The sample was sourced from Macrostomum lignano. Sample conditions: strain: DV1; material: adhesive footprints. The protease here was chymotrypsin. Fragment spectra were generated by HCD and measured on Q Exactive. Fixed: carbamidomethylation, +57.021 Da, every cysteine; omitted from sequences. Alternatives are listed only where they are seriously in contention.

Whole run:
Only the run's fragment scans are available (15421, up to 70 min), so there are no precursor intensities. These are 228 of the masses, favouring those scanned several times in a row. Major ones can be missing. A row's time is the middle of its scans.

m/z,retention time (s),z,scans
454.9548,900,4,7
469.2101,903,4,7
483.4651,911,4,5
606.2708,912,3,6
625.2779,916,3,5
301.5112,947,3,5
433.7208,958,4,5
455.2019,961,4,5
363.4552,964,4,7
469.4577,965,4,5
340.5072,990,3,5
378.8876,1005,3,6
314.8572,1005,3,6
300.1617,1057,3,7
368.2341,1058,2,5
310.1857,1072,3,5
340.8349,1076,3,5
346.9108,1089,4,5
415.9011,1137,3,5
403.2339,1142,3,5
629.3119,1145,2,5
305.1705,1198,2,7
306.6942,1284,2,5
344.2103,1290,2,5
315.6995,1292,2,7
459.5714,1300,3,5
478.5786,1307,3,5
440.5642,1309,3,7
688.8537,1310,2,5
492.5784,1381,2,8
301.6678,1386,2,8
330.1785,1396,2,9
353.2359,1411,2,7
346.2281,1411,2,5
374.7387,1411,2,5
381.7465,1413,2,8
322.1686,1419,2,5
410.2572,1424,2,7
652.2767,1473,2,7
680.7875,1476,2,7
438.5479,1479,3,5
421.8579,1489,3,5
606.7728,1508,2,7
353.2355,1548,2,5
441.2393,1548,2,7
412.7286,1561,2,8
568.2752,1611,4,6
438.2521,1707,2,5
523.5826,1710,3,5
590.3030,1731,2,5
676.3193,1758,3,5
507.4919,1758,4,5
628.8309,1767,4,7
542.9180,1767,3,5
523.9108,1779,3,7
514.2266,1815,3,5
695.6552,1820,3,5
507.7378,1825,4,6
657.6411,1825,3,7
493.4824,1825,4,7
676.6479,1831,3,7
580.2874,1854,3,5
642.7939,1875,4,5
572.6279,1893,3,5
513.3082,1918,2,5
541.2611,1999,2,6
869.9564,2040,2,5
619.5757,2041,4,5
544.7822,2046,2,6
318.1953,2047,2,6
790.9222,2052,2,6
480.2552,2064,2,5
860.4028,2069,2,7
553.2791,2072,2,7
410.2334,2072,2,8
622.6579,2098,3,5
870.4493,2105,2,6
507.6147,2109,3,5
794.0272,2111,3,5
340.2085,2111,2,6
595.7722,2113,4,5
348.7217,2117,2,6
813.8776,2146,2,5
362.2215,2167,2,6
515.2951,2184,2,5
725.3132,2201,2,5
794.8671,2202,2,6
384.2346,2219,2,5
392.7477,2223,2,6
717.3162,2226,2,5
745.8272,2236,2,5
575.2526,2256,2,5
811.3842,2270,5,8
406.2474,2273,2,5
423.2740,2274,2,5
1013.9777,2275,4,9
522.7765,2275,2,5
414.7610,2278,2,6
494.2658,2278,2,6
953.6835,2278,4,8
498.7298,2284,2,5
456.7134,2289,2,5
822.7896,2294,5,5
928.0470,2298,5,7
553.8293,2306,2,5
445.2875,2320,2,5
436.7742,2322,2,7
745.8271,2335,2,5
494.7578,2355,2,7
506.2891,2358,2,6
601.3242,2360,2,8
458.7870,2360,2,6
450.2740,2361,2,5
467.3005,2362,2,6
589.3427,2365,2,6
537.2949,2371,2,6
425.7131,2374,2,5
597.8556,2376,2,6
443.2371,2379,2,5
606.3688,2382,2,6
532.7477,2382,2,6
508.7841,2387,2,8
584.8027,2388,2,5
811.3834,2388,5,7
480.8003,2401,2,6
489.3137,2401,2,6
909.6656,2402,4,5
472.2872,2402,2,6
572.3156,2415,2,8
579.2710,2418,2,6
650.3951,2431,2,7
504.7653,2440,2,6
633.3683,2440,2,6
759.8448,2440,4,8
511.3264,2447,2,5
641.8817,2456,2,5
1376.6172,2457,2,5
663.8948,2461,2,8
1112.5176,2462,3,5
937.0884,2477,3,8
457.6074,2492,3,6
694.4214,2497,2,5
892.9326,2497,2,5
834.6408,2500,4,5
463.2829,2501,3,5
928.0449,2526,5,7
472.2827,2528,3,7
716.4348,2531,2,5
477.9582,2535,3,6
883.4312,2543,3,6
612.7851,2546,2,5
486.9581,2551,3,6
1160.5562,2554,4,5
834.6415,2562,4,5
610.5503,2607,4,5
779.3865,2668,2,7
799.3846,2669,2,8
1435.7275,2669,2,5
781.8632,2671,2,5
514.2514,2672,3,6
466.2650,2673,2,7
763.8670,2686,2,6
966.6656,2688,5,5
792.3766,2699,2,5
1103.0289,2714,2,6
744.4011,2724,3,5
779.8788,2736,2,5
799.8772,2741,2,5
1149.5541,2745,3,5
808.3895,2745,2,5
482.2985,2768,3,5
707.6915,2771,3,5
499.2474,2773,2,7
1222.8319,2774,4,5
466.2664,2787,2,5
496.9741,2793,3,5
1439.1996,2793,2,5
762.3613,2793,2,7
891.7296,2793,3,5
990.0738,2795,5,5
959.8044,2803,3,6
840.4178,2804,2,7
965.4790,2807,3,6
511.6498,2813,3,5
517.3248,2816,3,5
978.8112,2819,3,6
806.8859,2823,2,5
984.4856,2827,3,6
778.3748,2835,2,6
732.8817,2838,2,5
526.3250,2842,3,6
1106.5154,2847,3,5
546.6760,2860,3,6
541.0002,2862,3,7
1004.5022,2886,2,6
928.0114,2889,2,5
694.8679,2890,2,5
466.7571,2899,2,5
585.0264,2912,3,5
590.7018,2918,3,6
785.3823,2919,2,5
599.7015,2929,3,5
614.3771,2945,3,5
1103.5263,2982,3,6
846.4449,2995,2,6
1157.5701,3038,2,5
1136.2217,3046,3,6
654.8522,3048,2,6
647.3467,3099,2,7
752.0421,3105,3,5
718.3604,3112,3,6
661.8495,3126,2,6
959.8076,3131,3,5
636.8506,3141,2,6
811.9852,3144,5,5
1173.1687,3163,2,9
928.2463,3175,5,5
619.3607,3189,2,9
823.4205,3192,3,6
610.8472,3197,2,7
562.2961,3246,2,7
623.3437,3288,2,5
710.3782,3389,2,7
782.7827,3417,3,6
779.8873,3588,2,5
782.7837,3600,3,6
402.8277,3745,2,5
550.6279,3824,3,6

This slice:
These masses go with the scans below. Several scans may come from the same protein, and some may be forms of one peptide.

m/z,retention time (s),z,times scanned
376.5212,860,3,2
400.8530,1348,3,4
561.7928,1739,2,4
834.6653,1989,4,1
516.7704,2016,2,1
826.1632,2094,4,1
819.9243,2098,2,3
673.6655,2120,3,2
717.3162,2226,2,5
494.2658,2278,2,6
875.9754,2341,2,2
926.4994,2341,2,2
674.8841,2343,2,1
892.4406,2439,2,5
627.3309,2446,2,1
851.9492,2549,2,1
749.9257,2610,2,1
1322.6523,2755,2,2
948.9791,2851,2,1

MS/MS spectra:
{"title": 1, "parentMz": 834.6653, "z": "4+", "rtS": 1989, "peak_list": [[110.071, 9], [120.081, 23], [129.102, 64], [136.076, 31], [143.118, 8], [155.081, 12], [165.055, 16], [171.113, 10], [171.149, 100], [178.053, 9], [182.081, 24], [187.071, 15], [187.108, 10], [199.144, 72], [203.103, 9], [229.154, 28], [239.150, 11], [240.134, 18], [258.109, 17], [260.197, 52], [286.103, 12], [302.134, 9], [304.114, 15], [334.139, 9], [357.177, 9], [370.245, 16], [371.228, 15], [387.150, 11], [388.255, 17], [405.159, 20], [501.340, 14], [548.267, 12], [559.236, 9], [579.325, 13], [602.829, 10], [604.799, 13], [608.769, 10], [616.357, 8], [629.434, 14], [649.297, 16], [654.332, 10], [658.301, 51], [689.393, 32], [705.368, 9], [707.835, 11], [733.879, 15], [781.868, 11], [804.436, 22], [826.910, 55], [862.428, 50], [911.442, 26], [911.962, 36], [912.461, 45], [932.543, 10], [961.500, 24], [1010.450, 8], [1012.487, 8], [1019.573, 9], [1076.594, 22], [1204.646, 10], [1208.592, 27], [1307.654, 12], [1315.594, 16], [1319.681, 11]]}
Candidate sequences:
#1 VVTAAH(+15.99)CGVTTSDVVVAGEFDQGSSSEKIQKL	tentative
From: Chymotrypsinogen A (P00766, Bos taurus), a common contaminant, if the peptide is right
Matched peaks: {"260.20": "y2", "388.26": "y3", "501.34": "y4", "629.43": "y5", "932.54": "y8", "1019.57": "y9", "1076.59": "y10", "1204.65": "y11", "602.83": "y11^2", "1319.68": "y12", "733.88": "y13^2", "826.91": "y15^2", "862.43": "y16^2", "911.96": "y17^2", "961.50": "y18^2", "199.14": "b2", "371.23": "b4", "911.44": "b9", "1012.49": "b10", "1315.59": "b13", "658.30": "b13^2", "707.84": "b14^2", "370.25": "y3-H2O", "548.27": "b11-H2O^2", "649.30": "b13-H2O^2", "171.15": "a2", "143.12": "internal VA-CO", "171.11": "internal VA", "187.07": "internal GE", "203.10": "internal TT", "258.11": "internal AGE", "286.10": "internal TSD-H2O", "302.13": "internal SDV", "304.11": "internal TSD", "334.14": "internal GEF", "357.18": "internal VAGE", "405.16": "internal TTSD", "110.07": "H immonium", "120.08": "F immonium", "912.46": "y17^2 isotope"}

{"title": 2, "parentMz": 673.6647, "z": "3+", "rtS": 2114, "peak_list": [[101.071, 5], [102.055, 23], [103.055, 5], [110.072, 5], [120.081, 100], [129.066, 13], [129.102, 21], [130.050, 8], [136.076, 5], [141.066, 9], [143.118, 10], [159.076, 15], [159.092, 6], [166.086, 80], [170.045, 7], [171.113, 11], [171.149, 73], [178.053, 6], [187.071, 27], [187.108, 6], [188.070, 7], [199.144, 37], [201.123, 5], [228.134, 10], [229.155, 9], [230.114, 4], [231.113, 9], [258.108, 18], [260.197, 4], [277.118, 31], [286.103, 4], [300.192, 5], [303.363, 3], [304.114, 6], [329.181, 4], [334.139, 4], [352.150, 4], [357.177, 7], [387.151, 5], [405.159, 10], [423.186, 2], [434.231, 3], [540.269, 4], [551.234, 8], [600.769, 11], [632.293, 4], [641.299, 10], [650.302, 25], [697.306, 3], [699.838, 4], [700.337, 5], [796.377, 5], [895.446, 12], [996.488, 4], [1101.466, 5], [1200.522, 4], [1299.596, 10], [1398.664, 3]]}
Candidate sequences:
#1 VVTAAHCGVTTSDVVVAGEF	confident
From: Chymotrypsinogen A (P00766, Bos taurus), a common contaminant
Matched peaks: {"166.09": "y1", "352.15": "y3", "423.19": "y4", "199.14": "b2", "300.19": "b3", "796.38": "b8", "895.45": "b9", "996.49": "b10", "1299.60": "b13", "650.30": "b13^2", "1398.66": "b14", "699.84": "b14^2", "277.12": "y2-H2O", "334.14": "y3-H2O", "540.27": "b11-H2O^2", "641.30": "b13-H2O^2", "171.15": "a2", "101.07": "internal AG-CO", "129.07": "internal AG", "143.12": "internal VA-CO", "159.08": "internal GE-CO", "171.11": "internal VA", "187.07": "internal GE", "201.12": "internal VT", "228.13": "internal VAG", "258.11": "internal AGE", "286.10": "internal TSD-H2O", "304.11": "internal TSD", "357.18": "internal VAGE", "405.16": "internal TTSD", "102.06": "E immonium", "110.07": "H immonium", "120.08": "F immonium", "700.34": "b14^2 isotope"}

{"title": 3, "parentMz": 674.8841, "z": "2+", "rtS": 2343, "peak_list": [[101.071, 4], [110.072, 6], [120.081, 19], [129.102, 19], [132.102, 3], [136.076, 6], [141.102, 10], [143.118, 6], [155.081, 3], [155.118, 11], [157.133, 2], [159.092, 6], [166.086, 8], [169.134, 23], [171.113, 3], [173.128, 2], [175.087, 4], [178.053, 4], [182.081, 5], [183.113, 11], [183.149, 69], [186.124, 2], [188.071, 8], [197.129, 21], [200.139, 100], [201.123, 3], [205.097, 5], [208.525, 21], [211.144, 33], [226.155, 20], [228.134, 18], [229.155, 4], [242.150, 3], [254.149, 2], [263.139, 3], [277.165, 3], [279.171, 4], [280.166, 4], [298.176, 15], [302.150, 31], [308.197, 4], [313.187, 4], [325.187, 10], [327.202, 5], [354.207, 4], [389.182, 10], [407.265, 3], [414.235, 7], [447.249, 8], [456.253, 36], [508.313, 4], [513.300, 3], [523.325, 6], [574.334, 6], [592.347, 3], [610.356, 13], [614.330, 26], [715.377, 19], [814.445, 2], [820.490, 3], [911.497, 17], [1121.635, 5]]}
Candidate sequences:
#1 NIPLPVTPKSPW	confident
From: Uncharacterized protein (BOX15_Mlig018132g1, A0A267H949)
Matched peaks: {"205.10": "y1", "302.15": "y2", "389.18": "y3", "614.33": "y5", "715.38": "y6", "814.45": "y7", "911.50": "y8", "456.25": "y8^2", "1121.64": "y10", "228.13": "b2", "325.19": "b3", "447.25": "y8-H2O^2", "200.14": "a2", "169.13": "internal PV-CO", "173.13": "internal VT-CO", "183.11": "internal VT-H2O", "183.15": "internal IP-CO", "197.13": "internal PV", "201.12": "internal VT", "211.14": "internal IP", "226.16": "internal PK", "280.17": "internal PVT-H2O", "298.18": "internal PVT", "308.20": "internal PLP", "313.19": "internal PKS", "327.20": "internal TPK", "407.27": "internal PLPV", "414.24": "internal TPKS", "508.31": "internal PLPVT", "523.33": "internal PVTPK", "610.36": "internal PVTPKS", "159.09": "W immonium"}

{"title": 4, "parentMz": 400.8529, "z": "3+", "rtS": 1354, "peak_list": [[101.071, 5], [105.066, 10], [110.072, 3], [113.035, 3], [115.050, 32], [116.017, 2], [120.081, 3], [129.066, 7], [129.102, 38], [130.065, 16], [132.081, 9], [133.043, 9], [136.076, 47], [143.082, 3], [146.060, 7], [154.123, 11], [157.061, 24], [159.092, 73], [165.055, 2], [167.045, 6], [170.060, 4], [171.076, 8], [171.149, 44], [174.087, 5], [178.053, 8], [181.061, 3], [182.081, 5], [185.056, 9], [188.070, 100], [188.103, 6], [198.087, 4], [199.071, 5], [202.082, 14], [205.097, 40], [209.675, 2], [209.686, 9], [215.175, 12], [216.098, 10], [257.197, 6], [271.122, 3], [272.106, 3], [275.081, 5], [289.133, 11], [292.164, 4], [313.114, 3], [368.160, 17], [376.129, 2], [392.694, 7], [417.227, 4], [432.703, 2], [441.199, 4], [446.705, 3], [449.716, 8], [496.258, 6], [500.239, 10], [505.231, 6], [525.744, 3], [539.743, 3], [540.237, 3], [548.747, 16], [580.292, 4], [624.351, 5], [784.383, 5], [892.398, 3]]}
Candidate sequences:
#1 SNTNCKKYW	confident
From: Chymotrypsinogen A (P00766, Bos taurus), a common contaminant
Matched peaks: {"205.10": "y1", "368.16": "y2", "496.26": "y3", "624.35": "y4", "784.38": "y5", "392.69": "y5^2", "449.72": "y6^2", "500.24": "y7^2", "202.08": "b2", "441.20": "y6-NH3^2", "548.75": "y8-NH3^2", "185.06": "b2-NH3", "174.09": "a2", "376.13": "internal TNC", "417.23": "internal CKK", "580.29": "internal CKKY", "133.04": "C(cam) immonium", "136.08": "Y immonium", "159.09": "W immonium"}

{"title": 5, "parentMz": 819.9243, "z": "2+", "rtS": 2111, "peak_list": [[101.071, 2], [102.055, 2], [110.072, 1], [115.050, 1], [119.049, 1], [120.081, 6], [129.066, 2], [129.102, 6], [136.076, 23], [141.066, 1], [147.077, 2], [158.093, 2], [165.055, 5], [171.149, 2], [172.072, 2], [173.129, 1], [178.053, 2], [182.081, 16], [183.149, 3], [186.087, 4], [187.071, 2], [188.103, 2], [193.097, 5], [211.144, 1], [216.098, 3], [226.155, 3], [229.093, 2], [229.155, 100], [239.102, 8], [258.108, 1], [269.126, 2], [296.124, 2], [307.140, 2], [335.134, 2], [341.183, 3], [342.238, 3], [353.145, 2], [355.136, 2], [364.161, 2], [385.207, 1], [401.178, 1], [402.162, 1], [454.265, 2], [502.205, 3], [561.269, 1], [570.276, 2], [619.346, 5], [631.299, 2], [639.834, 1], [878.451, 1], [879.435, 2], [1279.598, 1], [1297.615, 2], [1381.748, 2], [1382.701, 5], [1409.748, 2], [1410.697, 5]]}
Candidate sequences: no peptide assigned

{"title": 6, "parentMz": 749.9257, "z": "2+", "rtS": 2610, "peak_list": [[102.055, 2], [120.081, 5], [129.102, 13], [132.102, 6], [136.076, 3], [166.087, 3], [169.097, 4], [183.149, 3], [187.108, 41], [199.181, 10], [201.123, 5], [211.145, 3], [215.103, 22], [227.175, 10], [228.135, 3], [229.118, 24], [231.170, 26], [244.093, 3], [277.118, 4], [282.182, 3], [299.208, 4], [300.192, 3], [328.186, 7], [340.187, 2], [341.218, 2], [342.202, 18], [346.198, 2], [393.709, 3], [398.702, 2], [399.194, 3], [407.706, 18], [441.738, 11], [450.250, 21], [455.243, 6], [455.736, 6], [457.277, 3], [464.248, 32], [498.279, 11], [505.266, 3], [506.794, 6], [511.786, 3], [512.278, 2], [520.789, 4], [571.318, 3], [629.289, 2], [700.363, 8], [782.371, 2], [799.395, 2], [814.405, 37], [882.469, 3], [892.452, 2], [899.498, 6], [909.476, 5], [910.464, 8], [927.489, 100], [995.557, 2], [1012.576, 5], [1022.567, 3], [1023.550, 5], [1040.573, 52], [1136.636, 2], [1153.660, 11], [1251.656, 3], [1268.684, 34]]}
Candidate sequences:
#1 KGIGTNENLIIDVL	confident
From: Annexin (A0A1I8JGD2)
Matched peaks: {"132.10": "y1", "231.17": "y2", "346.20": "y3", "299.21": "b3", "457.28": "b5", "571.32": "b6", "700.36": "b7", "814.41": "b8", "407.71": "b8^2", "927.49": "b9", "464.25": "b9^2", "1040.57": "b10", "520.79": "b10^2", "1153.66": "b11", "1268.68": "b12", "328.19": "y3-H2O", "169.10": "b2-NH3", "282.18": "b3-NH3", "398.70": "b8-H2O^2", "399.19": "b8-NH3^2", "909.48": "b9-H2O", "910.46": "b9-NH3", "455.24": "b9-H2O^2", "455.74": "b9-NH3^2", "1022.57": "b10-H2O", "1023.55": "b10-NH3", "511.79": "b10-H2O^2", "512.28": "b10-NH3^2", "1136.64": "b11-NH3", "1251.66": "b12-NH3", "899.50": "a9", "1012.58": "a10", "187.11": "internal DV-CO", "199.18": "internal LI-CO", "201.12": "internal ID-CO", "215.10": "internal DV", "227.18": "internal LI", "228.14": "internal NL", "229.12": "internal ID", "244.09": "internal NE", "341.22": "internal NLI", "342.20": "internal IID", "102.06": "E immonium"}

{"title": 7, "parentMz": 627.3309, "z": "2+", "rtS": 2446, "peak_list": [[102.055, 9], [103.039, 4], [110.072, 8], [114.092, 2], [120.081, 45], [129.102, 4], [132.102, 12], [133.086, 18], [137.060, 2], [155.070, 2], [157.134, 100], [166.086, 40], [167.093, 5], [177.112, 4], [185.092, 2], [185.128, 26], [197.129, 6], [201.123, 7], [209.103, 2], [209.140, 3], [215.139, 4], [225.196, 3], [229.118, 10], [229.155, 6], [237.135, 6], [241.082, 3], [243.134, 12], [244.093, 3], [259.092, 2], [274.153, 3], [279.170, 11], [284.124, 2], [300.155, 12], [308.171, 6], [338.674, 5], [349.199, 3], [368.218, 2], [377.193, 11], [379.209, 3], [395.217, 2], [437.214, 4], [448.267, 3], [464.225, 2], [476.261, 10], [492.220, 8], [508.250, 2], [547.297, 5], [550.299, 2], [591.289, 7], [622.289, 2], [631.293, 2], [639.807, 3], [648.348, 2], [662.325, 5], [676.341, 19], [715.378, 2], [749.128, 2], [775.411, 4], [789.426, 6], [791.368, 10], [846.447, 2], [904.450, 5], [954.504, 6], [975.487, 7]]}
Candidate sequences:
#1 AIDPAAHVAELF	fairly confident
From: Annexin (A0A1I8JGD2)
Matched peaks: {"166.09": "y1", "279.17": "y2", "715.38": "y6", "954.50": "y9", "185.13": "b2", "300.16": "b3", "676.34": "b7", "338.67": "b7^2", "775.41": "b8", "846.45": "b9", "975.49": "b10", "157.13": "a2", "648.35": "a7", "201.12": "internal ID-CO", "209.10": "internal AH", "209.14": "internal HV-CO", "215.14": "internal EL-CO", "229.12": "internal ID", "237.14": "internal HV", "243.13": "internal EL", "284.12": "internal DPA", "308.17": "internal AHV", "377.19": "internal PAAH", "379.21": "internal AAHV", "437.21": "internal HVAE", "476.26": "internal PAAHV", "547.30": "internal PAAHVA", "102.06": "E immonium", "110.07": "H immonium", "120.08": "F immonium"}

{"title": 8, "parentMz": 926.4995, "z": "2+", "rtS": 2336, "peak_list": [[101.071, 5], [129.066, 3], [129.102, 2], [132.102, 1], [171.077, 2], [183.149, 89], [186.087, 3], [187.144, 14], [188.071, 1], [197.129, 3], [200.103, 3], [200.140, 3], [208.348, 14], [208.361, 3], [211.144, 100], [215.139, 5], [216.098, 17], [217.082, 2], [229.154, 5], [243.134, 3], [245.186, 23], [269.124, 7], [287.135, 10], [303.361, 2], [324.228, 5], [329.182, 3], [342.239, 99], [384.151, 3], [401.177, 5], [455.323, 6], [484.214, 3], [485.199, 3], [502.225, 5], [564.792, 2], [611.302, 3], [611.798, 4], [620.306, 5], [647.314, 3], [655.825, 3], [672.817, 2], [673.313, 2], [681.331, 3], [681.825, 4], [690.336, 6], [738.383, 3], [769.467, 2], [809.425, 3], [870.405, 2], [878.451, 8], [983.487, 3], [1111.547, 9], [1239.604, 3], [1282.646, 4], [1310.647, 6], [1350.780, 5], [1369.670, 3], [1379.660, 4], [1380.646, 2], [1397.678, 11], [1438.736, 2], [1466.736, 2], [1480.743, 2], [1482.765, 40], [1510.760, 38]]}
Candidate sequences:
#1 TNANTPDRLQQASLPLL	confident
From: Chymotrypsinogen A (P00766, Bos taurus), a common contaminant
Matched peaks: {"132.10": "y1", "245.19": "y2", "342.24": "y3", "455.32": "y4", "1350.78": "y12", "216.10": "b2", "287.14": "b3", "401.18": "b4", "502.23": "b5", "870.41": "b8", "983.49": "b9", "1111.55": "b10", "1239.60": "b11", "620.31": "b11^2", "1310.65": "b12", "655.83": "b12^2", "1397.68": "b13", "1510.76": "b14", "324.23": "y3-H2O", "269.12": "b3-H2O", "384.15": "b4-NH3", "484.21": "b5-H2O", "485.20": "b5-NH3", "611.30": "b11-H2O^2", "611.80": "b11-NH3^2", "647.31": "b12-NH3^2", "1379.66": "b13-H2O", "1380.65": "b13-NH3", "690.34": "b13-H2O^2", "1282.65": "a12", "1482.77": "a14", "183.15": "internal LP-CO", "186.09": "internal NA", "200.10": "internal QA", "211.14": "internal LP", "101.07": "Q immonium"}

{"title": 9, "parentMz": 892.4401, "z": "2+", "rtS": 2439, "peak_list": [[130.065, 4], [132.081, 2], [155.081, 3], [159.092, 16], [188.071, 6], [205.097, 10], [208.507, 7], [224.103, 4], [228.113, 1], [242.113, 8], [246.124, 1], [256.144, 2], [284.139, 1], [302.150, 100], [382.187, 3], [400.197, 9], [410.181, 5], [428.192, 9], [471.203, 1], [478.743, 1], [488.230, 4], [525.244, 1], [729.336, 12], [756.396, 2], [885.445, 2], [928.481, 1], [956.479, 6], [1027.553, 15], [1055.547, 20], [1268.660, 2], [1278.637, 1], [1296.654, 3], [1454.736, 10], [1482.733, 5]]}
Candidate sequences:
#1 SRIVNGEEAVPGSWPW	fairly confident
From: Chymotrypsinogen A (P00766, Bos taurus), a common contaminant
Matched peaks: {"205.10": "y1", "302.15": "y2", "488.23": "y3", "729.34": "y6", "756.40": "b7", "885.45": "b8", "956.48": "b9", "478.74": "b9^2", "1055.55": "b10", "1296.65": "b13", "1482.73": "b14", "284.14": "y2-H2O", "1278.64": "b13-H2O", "928.48": "a9", "1027.55": "a10", "1268.66": "a13", "1454.74": "a14", "155.08": "internal PG", "224.10": "internal PGS-H2O", "242.11": "internal PGS", "428.19": "internal PGSW", "525.24": "internal PGSWP", "159.09": "W immonium"}

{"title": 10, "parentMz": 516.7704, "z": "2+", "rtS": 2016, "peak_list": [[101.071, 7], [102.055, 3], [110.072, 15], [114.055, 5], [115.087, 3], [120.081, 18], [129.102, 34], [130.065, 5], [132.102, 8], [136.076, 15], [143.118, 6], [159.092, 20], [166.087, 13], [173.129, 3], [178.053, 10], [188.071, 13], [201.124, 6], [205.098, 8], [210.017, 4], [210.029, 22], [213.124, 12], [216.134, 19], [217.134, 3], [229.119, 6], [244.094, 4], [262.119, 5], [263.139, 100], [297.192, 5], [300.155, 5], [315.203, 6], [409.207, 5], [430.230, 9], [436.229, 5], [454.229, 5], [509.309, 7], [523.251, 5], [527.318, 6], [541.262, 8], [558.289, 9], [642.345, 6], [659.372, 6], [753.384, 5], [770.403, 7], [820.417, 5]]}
Candidate sequences:
#1 (+42.01)-AVSKVDQPF	confident
From: Annexin (A0A1I8JGD2)
Matched peaks: {"166.09": "y1", "263.14": "y2", "820.42": "y7", "114.06": "b1", "213.12": "b2", "300.16": "b3", "527.32": "b5", "642.35": "b6", "770.40": "b7", "509.31": "b5-H2O", "753.38": "b7-NH3", "216.13": "internal SK", "244.09": "internal DQ", "297.19": "internal VSK-H2O", "315.20": "internal VSK", "430.23": "internal SKVD", "101.07": "Q immonium", "120.08": "F immonium"}

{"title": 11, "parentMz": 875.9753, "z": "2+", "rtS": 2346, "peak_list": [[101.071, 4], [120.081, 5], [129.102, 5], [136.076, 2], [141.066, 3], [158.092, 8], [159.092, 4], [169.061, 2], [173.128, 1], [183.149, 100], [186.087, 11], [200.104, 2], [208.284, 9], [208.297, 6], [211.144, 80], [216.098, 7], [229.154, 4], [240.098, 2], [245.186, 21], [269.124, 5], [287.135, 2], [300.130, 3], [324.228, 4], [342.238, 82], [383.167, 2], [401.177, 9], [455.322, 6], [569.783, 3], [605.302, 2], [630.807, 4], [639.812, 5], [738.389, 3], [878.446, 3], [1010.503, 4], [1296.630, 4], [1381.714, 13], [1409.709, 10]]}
Relative to scan 8, this peptide measures about 101.05 Da lighter. Shared peaks include that scan's y2, y3 and y4. Shifted by that mass, divided by the ion's charge: that scan's b3 to 186.09 (b2 here), b4 to 300.13 (b3 here), b5 to 401.18 (b4 here), b10 to 1010.50 (b9 here), b11^2 to 569.78 (b10^2 here).
Candidate sequences:
#1 NANTPDRLQQASLPLL	confident
From: Chymotrypsinogen A (P00766, Bos taurus), a common contaminant
Matched peaks: {"245.19": "y2", "342.24": "y3", "455.32": "y4", "186.09": "b2", "300.13": "b3", "401.18": "b4", "1010.50": "b9", "569.78": "b10^2", "605.30": "b11^2", "1296.63": "b12", "1409.71": "b13", "324.23": "y3-H2O", "169.06": "b2-NH3", "383.17": "b4-H2O", "639.81": "b12-H2O^2", "158.09": "a2", "1381.71": "a13", "269.12": "internal ANT-H2O", "287.14": "internal ANT", "738.39": "internal PDRLQQ", "101.07": "Q immonium"}

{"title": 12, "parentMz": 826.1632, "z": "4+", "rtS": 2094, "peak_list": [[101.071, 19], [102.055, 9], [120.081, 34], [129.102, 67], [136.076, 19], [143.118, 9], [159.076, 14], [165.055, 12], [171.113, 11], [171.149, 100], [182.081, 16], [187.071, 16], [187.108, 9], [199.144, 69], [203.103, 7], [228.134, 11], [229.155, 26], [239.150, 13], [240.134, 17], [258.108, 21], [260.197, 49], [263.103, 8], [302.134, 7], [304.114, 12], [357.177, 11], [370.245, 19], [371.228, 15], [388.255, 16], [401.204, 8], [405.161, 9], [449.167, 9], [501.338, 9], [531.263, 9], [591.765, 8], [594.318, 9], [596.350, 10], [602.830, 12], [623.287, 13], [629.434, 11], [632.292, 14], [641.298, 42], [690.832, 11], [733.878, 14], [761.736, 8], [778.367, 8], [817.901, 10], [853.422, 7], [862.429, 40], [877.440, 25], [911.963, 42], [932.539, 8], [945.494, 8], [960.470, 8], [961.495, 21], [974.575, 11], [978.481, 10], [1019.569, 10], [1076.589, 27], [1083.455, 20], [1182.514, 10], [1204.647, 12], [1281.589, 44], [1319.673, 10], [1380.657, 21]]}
Candidate sequences:
#1 VVT(-18.01)AAHCGVTTSDVVVAGEFDQGSSSEKIQKL	leaning
From: Chymotrypsinogen A (P00766, Bos taurus), a common contaminant, if the peptide is right
Matched peaks: {"260.20": "y2", "388.26": "y3", "501.34": "y4", "629.43": "y5", "932.54": "y8", "1019.57": "y9", "1076.59": "y10", "1204.65": "y11", "602.83": "y11^2", "1319.67": "y12", "733.88": "y13^2", "862.43": "y16^2", "911.96": "y17^2", "961.50": "y18^2", "199.14": "b2", "778.37": "b8", "877.44": "b9", "978.48": "b10", "1281.59": "b13", "641.30": "b13^2", "1380.66": "b14", "690.83": "b14^2", "370.25": "y3-H2O", "371.23": "y3-NH3", "594.32": "y11-NH3^2", "817.90": "y15-H2O^2", "853.42": "y16-H2O^2", "960.47": "b10-H2O", "531.26": "b11-H2O^2", "632.29": "b13-H2O^2", "171.15": "a2", "143.12": "internal VA-CO", "159.08": "internal GE-CO", "171.11": "internal VA", "187.07": "internal GE", "203.10": "internal TT", "228.13": "internal VAG", "258.11": "internal AGE", "263.10": "internal FD", "302.13": "internal SDV", "304.11": "internal TSD", "357.18": "internal VAGE", "401.20": "internal SDVV", "405.16": "internal TTSD", "449.17": "internal GEFD", "101.07": "Q immonium", "102.06": "E immonium", "120.08": "F immonium"}

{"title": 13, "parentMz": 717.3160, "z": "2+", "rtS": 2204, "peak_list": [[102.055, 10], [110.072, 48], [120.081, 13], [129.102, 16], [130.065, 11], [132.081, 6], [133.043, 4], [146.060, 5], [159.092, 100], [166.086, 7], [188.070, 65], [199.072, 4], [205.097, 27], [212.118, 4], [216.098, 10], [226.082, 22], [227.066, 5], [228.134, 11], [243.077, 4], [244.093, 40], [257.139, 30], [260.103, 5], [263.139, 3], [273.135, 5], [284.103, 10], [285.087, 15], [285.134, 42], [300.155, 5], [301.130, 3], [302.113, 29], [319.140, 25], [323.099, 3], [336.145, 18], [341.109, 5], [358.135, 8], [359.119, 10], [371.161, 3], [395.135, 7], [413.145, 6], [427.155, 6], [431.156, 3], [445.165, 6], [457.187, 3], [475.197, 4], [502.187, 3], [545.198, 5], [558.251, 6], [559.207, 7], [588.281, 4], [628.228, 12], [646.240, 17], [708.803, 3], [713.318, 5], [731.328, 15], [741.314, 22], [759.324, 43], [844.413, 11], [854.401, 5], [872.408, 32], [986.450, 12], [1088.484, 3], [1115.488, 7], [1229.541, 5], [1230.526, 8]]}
Candidate sequences:
#1 HFCGGSLINENW	confident
From: Chymotrypsinogen A (P00766, Bos taurus), a common contaminant
Matched peaks: {"205.10": "y1", "319.14": "y2", "285.13": "b2", "445.17": "b3", "502.19": "b4", "559.21": "b5", "646.24": "b6", "759.32": "b7", "872.41": "b8", "986.45": "b9", "1115.49": "b10", "558.25": "b10^2", "1229.54": "b11", "301.13": "y2-H2O", "302.11": "y2-NH3", "431.16": "y3-NH3", "545.20": "y4-NH3", "427.16": "b3-H2O", "628.23": "b6-H2O", "741.31": "b7-H2O", "371.16": "b7-H2O^2", "854.40": "b8-H2O", "257.14": "a2", "731.33": "a7", "844.41": "a8", "708.80": "precursor-NH3^2", "216.10": "internal NE-CO", "226.08": "internal NE-H2O", "228.13": "internal IN", "244.09": "internal NE", "358.14": "internal NEN", "102.06": "E immonium", "110.07": "H immonium", "120.08": "F immonium", "133.04": "C(cam) immonium", "159.09": "W immonium"}

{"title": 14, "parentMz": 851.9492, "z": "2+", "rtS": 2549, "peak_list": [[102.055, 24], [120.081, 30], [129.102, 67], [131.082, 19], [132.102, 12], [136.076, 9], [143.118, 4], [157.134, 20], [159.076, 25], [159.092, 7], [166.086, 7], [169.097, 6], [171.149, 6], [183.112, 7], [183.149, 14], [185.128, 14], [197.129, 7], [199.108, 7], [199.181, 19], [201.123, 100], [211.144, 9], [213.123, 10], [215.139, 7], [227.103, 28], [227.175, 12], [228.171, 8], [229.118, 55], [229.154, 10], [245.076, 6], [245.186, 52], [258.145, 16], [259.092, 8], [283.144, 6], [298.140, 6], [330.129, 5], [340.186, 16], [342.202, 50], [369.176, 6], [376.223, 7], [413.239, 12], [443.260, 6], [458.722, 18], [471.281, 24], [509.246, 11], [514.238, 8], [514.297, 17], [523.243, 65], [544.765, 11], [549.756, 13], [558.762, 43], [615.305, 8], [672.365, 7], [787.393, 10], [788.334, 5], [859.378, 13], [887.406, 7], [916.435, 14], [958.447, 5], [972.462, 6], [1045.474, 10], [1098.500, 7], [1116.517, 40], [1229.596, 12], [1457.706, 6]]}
Candidate sequences:
#1 SAVKGAGTDEEAIIDIL isolated at M+1	confident
From: Annexin (A0A1I8JGD2)
Matched peaks: {"132.10": "y1", "245.19": "y2", "159.08": "b2", "258.15": "b3", "443.26": "b5", "514.30": "b6", "672.37": "b8", "787.39": "b9", "916.44": "b10", "458.72": "b10^2", "1045.47": "b11", "523.24": "b11^2", "1116.52": "b12", "558.76": "b12^2", "1229.60": "b13", "615.31": "b13^2", "1457.71": "b15", "227.18": "y2-H2O", "342.20": "y3-H2O", "514.24": "b11-H2O^2", "1098.50": "b12-H2O", "549.76": "b12-H2O^2", "131.08": "a2", "157.13": "internal AI-CO", "185.13": "internal AI", "201.12": "internal ID-CO", "228.17": "internal VK", "229.12": "internal ID", "245.08": "internal DE", "259.09": "internal EE", "330.13": "internal EEA", "413.24": "internal AIID", "102.06": "E immonium"}

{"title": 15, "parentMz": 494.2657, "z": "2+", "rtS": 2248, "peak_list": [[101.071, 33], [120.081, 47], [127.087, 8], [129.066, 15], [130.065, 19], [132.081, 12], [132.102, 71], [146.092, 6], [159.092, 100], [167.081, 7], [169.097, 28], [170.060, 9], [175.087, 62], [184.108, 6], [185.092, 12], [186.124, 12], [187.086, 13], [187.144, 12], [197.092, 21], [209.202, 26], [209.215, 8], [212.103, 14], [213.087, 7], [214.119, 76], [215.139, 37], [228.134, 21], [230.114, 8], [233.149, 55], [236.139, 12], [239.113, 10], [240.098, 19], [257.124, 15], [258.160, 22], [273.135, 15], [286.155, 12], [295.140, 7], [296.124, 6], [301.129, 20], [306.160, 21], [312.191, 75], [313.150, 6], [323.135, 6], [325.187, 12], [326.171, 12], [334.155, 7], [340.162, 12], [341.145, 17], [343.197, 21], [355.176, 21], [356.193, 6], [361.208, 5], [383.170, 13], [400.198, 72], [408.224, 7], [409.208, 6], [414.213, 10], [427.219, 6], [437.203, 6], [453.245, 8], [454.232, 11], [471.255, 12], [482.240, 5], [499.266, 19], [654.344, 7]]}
Candidate sequences:
#1 VNWVQQTL	fairly confident
From: Chymotrypsinogen A (P00766, Bos taurus), a common contaminant
Matched peaks: {"132.10": "y1", "233.15": "y2", "361.21": "y3", "214.12": "b2", "400.20": "b3", "499.27": "b4", "215.14": "y2-H2O", "343.20": "y3-H2O", "471.26": "y4-H2O", "197.09": "b2-NH3", "383.17": "b3-NH3", "482.24": "b4-NH3", "186.12": "a2", "212.10": "internal QT-H2O", "228.13": "internal VQ", "230.11": "internal QT", "257.12": "internal QQ", "258.16": "internal WV-CO", "273.14": "internal NW-CO", "286.16": "internal WV", "301.13": "internal NW", "356.19": "internal VQQ", "414.21": "internal WVQ", "101.07": "Q immonium", "159.09": "W immonium"}

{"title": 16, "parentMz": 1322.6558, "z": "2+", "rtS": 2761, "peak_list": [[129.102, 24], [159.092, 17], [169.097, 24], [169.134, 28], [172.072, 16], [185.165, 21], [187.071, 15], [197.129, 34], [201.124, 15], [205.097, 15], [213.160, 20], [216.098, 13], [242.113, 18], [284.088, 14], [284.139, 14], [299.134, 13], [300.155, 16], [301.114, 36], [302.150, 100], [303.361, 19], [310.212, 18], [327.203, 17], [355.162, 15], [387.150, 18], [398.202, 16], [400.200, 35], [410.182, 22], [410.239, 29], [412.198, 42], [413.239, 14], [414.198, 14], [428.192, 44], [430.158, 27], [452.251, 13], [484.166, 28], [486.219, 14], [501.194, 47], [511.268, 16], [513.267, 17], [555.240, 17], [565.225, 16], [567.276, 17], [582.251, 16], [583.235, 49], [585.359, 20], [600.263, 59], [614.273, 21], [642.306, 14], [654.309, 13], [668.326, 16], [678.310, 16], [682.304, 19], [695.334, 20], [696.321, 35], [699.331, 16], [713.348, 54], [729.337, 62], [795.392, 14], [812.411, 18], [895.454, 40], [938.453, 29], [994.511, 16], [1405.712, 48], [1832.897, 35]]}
Candidate sequences:
#1 IVNGEEAVPGSWPWQVSLQDKTGF	confident
From: Chymotrypsinogen A (P00766, Bos taurus), a common contaminant
Matched peaks: {"452.25": "y4", "567.28": "y5", "695.33": "y6", "895.45": "y8", "994.51": "y9", "1405.71": "y12", "1832.90": "y16", "213.16": "b2", "327.20": "b3", "513.27": "b5", "642.31": "b6", "713.35": "b7", "812.41": "b8", "205.10": "y2-H2O", "678.31": "y6-NH3", "696.32": "b7-NH3", "795.39": "b8-NH3", "185.17": "a2", "242.11": "internal PGS", "300.16": "internal EAV", "301.11": "internal NGE", "387.15": "internal GEEA", "412.20": "internal PWQ", "428.19": "internal PGSW", "430.16": "internal NGEE", "511.27": "internal PWQV", "159.09": "W immonium"}

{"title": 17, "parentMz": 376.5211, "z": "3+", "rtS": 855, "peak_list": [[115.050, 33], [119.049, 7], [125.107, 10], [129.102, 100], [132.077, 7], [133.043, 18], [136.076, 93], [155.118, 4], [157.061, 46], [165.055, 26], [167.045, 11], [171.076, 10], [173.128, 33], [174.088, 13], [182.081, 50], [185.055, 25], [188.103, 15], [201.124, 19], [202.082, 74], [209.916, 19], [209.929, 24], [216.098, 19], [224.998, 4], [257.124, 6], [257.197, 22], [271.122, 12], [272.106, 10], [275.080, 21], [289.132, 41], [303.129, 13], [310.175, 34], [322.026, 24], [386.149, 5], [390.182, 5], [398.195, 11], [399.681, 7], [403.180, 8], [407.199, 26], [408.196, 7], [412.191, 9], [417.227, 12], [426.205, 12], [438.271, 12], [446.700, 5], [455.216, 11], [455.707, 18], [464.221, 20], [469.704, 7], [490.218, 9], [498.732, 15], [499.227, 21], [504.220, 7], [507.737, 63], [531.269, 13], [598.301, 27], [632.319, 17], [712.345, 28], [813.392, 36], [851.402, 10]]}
Candidate sequences:
#1 LSNTNCKKY	confident
From: Chymotrypsinogen A (P00766, Bos taurus), a common contaminant
Matched peaks: {"182.08": "y1", "310.18": "y2", "438.27": "y3", "598.30": "y4", "712.35": "y5", "813.39": "y6", "407.20": "y6^2", "464.22": "y7^2", "507.74": "y8^2", "201.12": "b2", "398.20": "y6-H2O^2", "455.22": "y7-H2O^2", "455.71": "y7-NH3^2", "498.73": "y8-H2O^2", "499.23": "y8-NH3^2", "173.13": "a2", "174.09": "internal SN-CO", "188.10": "internal NT-CO", "202.08": "internal SN", "216.10": "internal NT", "257.20": "internal KK", "275.08": "internal NC", "289.13": "internal CK", "303.13": "internal SNT", "417.23": "internal CKK", "504.22": "internal TNCK", "531.27": "internal NCKK", "133.04": "C(cam) immonium", "136.08": "Y immonium"}

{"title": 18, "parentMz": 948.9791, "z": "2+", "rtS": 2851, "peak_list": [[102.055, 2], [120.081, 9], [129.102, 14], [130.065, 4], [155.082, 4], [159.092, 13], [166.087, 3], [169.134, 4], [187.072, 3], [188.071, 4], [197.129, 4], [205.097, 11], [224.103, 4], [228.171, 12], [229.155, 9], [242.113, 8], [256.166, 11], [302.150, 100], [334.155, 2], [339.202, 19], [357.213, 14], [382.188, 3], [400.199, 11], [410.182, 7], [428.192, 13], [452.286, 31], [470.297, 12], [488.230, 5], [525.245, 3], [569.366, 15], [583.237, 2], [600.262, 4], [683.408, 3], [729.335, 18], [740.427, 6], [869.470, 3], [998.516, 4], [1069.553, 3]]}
Compared with scan 9, the neutral mass is about 113.08 Da heavier. Recurring here: scan 9's y1, y2, y3 and y6. Shifted by that mass: scan 9's b7 to 869.47 (b8 here), b8 to 998.52 (b9 here), b9 to 1069.55 (b10 here).
Candidate sequences:
#1 LSRIVNGEEAVPGSWPW	confident
From: Chymotrypsinogen A (P00766, Bos taurus), a common contaminant
Matched peaks: {"205.10": "y1", "302.15": "y2", "488.23": "y3", "729.34": "y6", "470.30": "b4", "569.37": "b5", "683.41": "b6", "740.43": "b7", "869.47": "b8", "998.52": "b9", "1069.55": "b10", "452.29": "b4-H2O", "224.10": "internal PGS-H2O", "242.11": "internal PGS", "102.06": "E immonium", "159.09": "W immonium"}

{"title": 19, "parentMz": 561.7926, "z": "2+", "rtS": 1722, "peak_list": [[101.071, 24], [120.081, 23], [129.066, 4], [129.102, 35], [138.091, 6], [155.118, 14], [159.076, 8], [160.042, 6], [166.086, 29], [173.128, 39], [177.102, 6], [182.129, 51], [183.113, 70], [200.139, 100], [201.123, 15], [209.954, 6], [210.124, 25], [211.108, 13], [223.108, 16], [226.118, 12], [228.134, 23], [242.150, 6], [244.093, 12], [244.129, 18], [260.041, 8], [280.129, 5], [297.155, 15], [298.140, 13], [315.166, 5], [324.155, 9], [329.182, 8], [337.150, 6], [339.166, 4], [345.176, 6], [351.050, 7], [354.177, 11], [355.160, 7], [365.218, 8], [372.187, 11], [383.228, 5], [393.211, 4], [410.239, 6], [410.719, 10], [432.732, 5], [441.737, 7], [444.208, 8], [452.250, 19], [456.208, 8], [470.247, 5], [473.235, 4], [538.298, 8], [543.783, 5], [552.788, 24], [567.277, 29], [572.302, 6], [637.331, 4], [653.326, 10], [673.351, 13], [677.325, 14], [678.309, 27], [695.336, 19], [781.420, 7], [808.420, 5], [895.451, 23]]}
Compared with scan 16, the neutral mass is about 1521.73 Da lighter. Shared peaks include scan 16's y4, y5, y6 and y8.
Candidate sequences:
#1 QVSLQDKTGF	confident
From: Chymotrypsinogen A (P00766, Bos taurus), a common contaminant
Matched peaks: {"166.09": "y1", "223.11": "y2", "324.16": "y3", "452.25": "y4", "567.28": "y5", "695.34": "y6", "808.42": "y7", "895.45": "y8", "228.13": "b2", "315.17": "b3", "677.33": "y6-H2O", "678.31": "y6-NH3", "339.17": "y6-H2O^2", "210.12": "b2-H2O", "211.11": "b2-NH3", "297.16": "b3-H2O", "298.14": "b3-NH3", "410.24": "b4-H2O", "538.30": "b5-H2O", "653.33": "b6-H2O", "781.42": "b7-H2O", "441.74": "b8-H2O^2", "470.25": "b9-H2O^2", "101.07": "a1", "200.14": "a2", "552.79": "precursor-H2O^2", "159.08": "internal TG", "173.13": "internal SL-CO", "183.11": "internal SL-H2O", "201.12": "internal SL", "242.15": "internal LQ", "244.09": "internal QD", "244.13": "internal DK", "329.18": "internal SLQ", "345.18": "internal DKT", "372.19": "internal QDK", "444.21": "internal SLQD", "473.24": "internal QDKT", "120.08": "F immonium"}

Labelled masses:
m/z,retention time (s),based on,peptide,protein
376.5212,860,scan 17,LSNTNCKKY,"Chymotrypsinogen A (P00766) of Bos taurus, a contaminant"
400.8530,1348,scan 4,SNTNCKKYW,"Chymotrypsinogen A (P00766) of Bos taurus, a contaminant"
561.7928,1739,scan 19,QVSLQDKTGF,"Chymotrypsinogen A (P00766) of Bos taurus, a contaminant"
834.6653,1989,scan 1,VVTAAH(+15.99)CGVTTSDVVVAGEFDQGSSSEKIQKL (only a guess),"Chymotrypsinogen A (P00766) of Bos taurus, a contaminant, if the peptide is right"
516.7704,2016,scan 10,(+42.01)-AVSKVDQPF,Annexin (A0A1I8JGD2)
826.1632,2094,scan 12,VVT(-18.01)AAHCGVTTSDVVVAGEFDQGSSSEKIQKL (uncertain),"Chymotrypsinogen A (P00766) of Bos taurus, a contaminant, if the peptide is right"
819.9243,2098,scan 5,unlabelled,-
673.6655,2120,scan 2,VVTAAHCGVTTSDVVVAGEF,"Chymotrypsinogen A (P00766) of Bos taurus, a contaminant"
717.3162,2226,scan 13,HFCGGSLINENW,"Chymotrypsinogen A (P00766) of Bos taurus, a contaminant"
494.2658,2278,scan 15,VNWVQQTL,"Chymotrypsinogen A (P00766) of Bos taurus, a contaminant"
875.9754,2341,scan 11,NANTPDRLQQASLPLL,"Chymotrypsinogen A (P00766) of Bos taurus, a contaminant"
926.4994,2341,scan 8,TNANTPDRLQQASLPLL,"Chymotrypsinogen A (P00766) of Bos taurus, a contaminant"
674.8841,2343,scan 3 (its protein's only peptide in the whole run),NIPLPVTPKSPW,Uncharacterized protein (A0A267H949) (rests on one peptide)
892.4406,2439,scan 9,SRIVNGEEAVPGSWPW,"Chymotrypsinogen A (P00766) of Bos taurus, a contaminant"
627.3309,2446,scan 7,AIDPAAHVAELF,Annexin (A0A1I8JGD2)
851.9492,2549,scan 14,SAVKGAGTDEEAIIDIL isolated at M+1,Annexin (A0A1I8JGD2)
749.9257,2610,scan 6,KGIGTNENLIIDVL,Annexin (A0A1I8JGD2)
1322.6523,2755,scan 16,IVNGEEAVPGSWPWQVSLQDKTGF,"Chymotrypsinogen A (P00766) of Bos taurus, a contaminant"
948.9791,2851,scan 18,LSRIVNGEEAVPGSWPW,"Chymotrypsinogen A (P00766) of Bos taurus, a contaminant"

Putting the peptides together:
- Scans 2, 4, 8, 9, 11, 13, 15, 16, 17, 18 and 19: 11 peptides of Chymotrypsinogen A (P00766, Bos taurus), a common contaminant. These scans cover residues 13-71, 147-172 and 235-242 of its 245 residues. Scans 1 and 12 may belong here too.
- Scans 6, 7, 10 and 14: 4 peptides of Annexin (A0A1I8JGD2). These scans cover residues 2-10, 24-37, 93-109 and 239-250 of its 314 residues.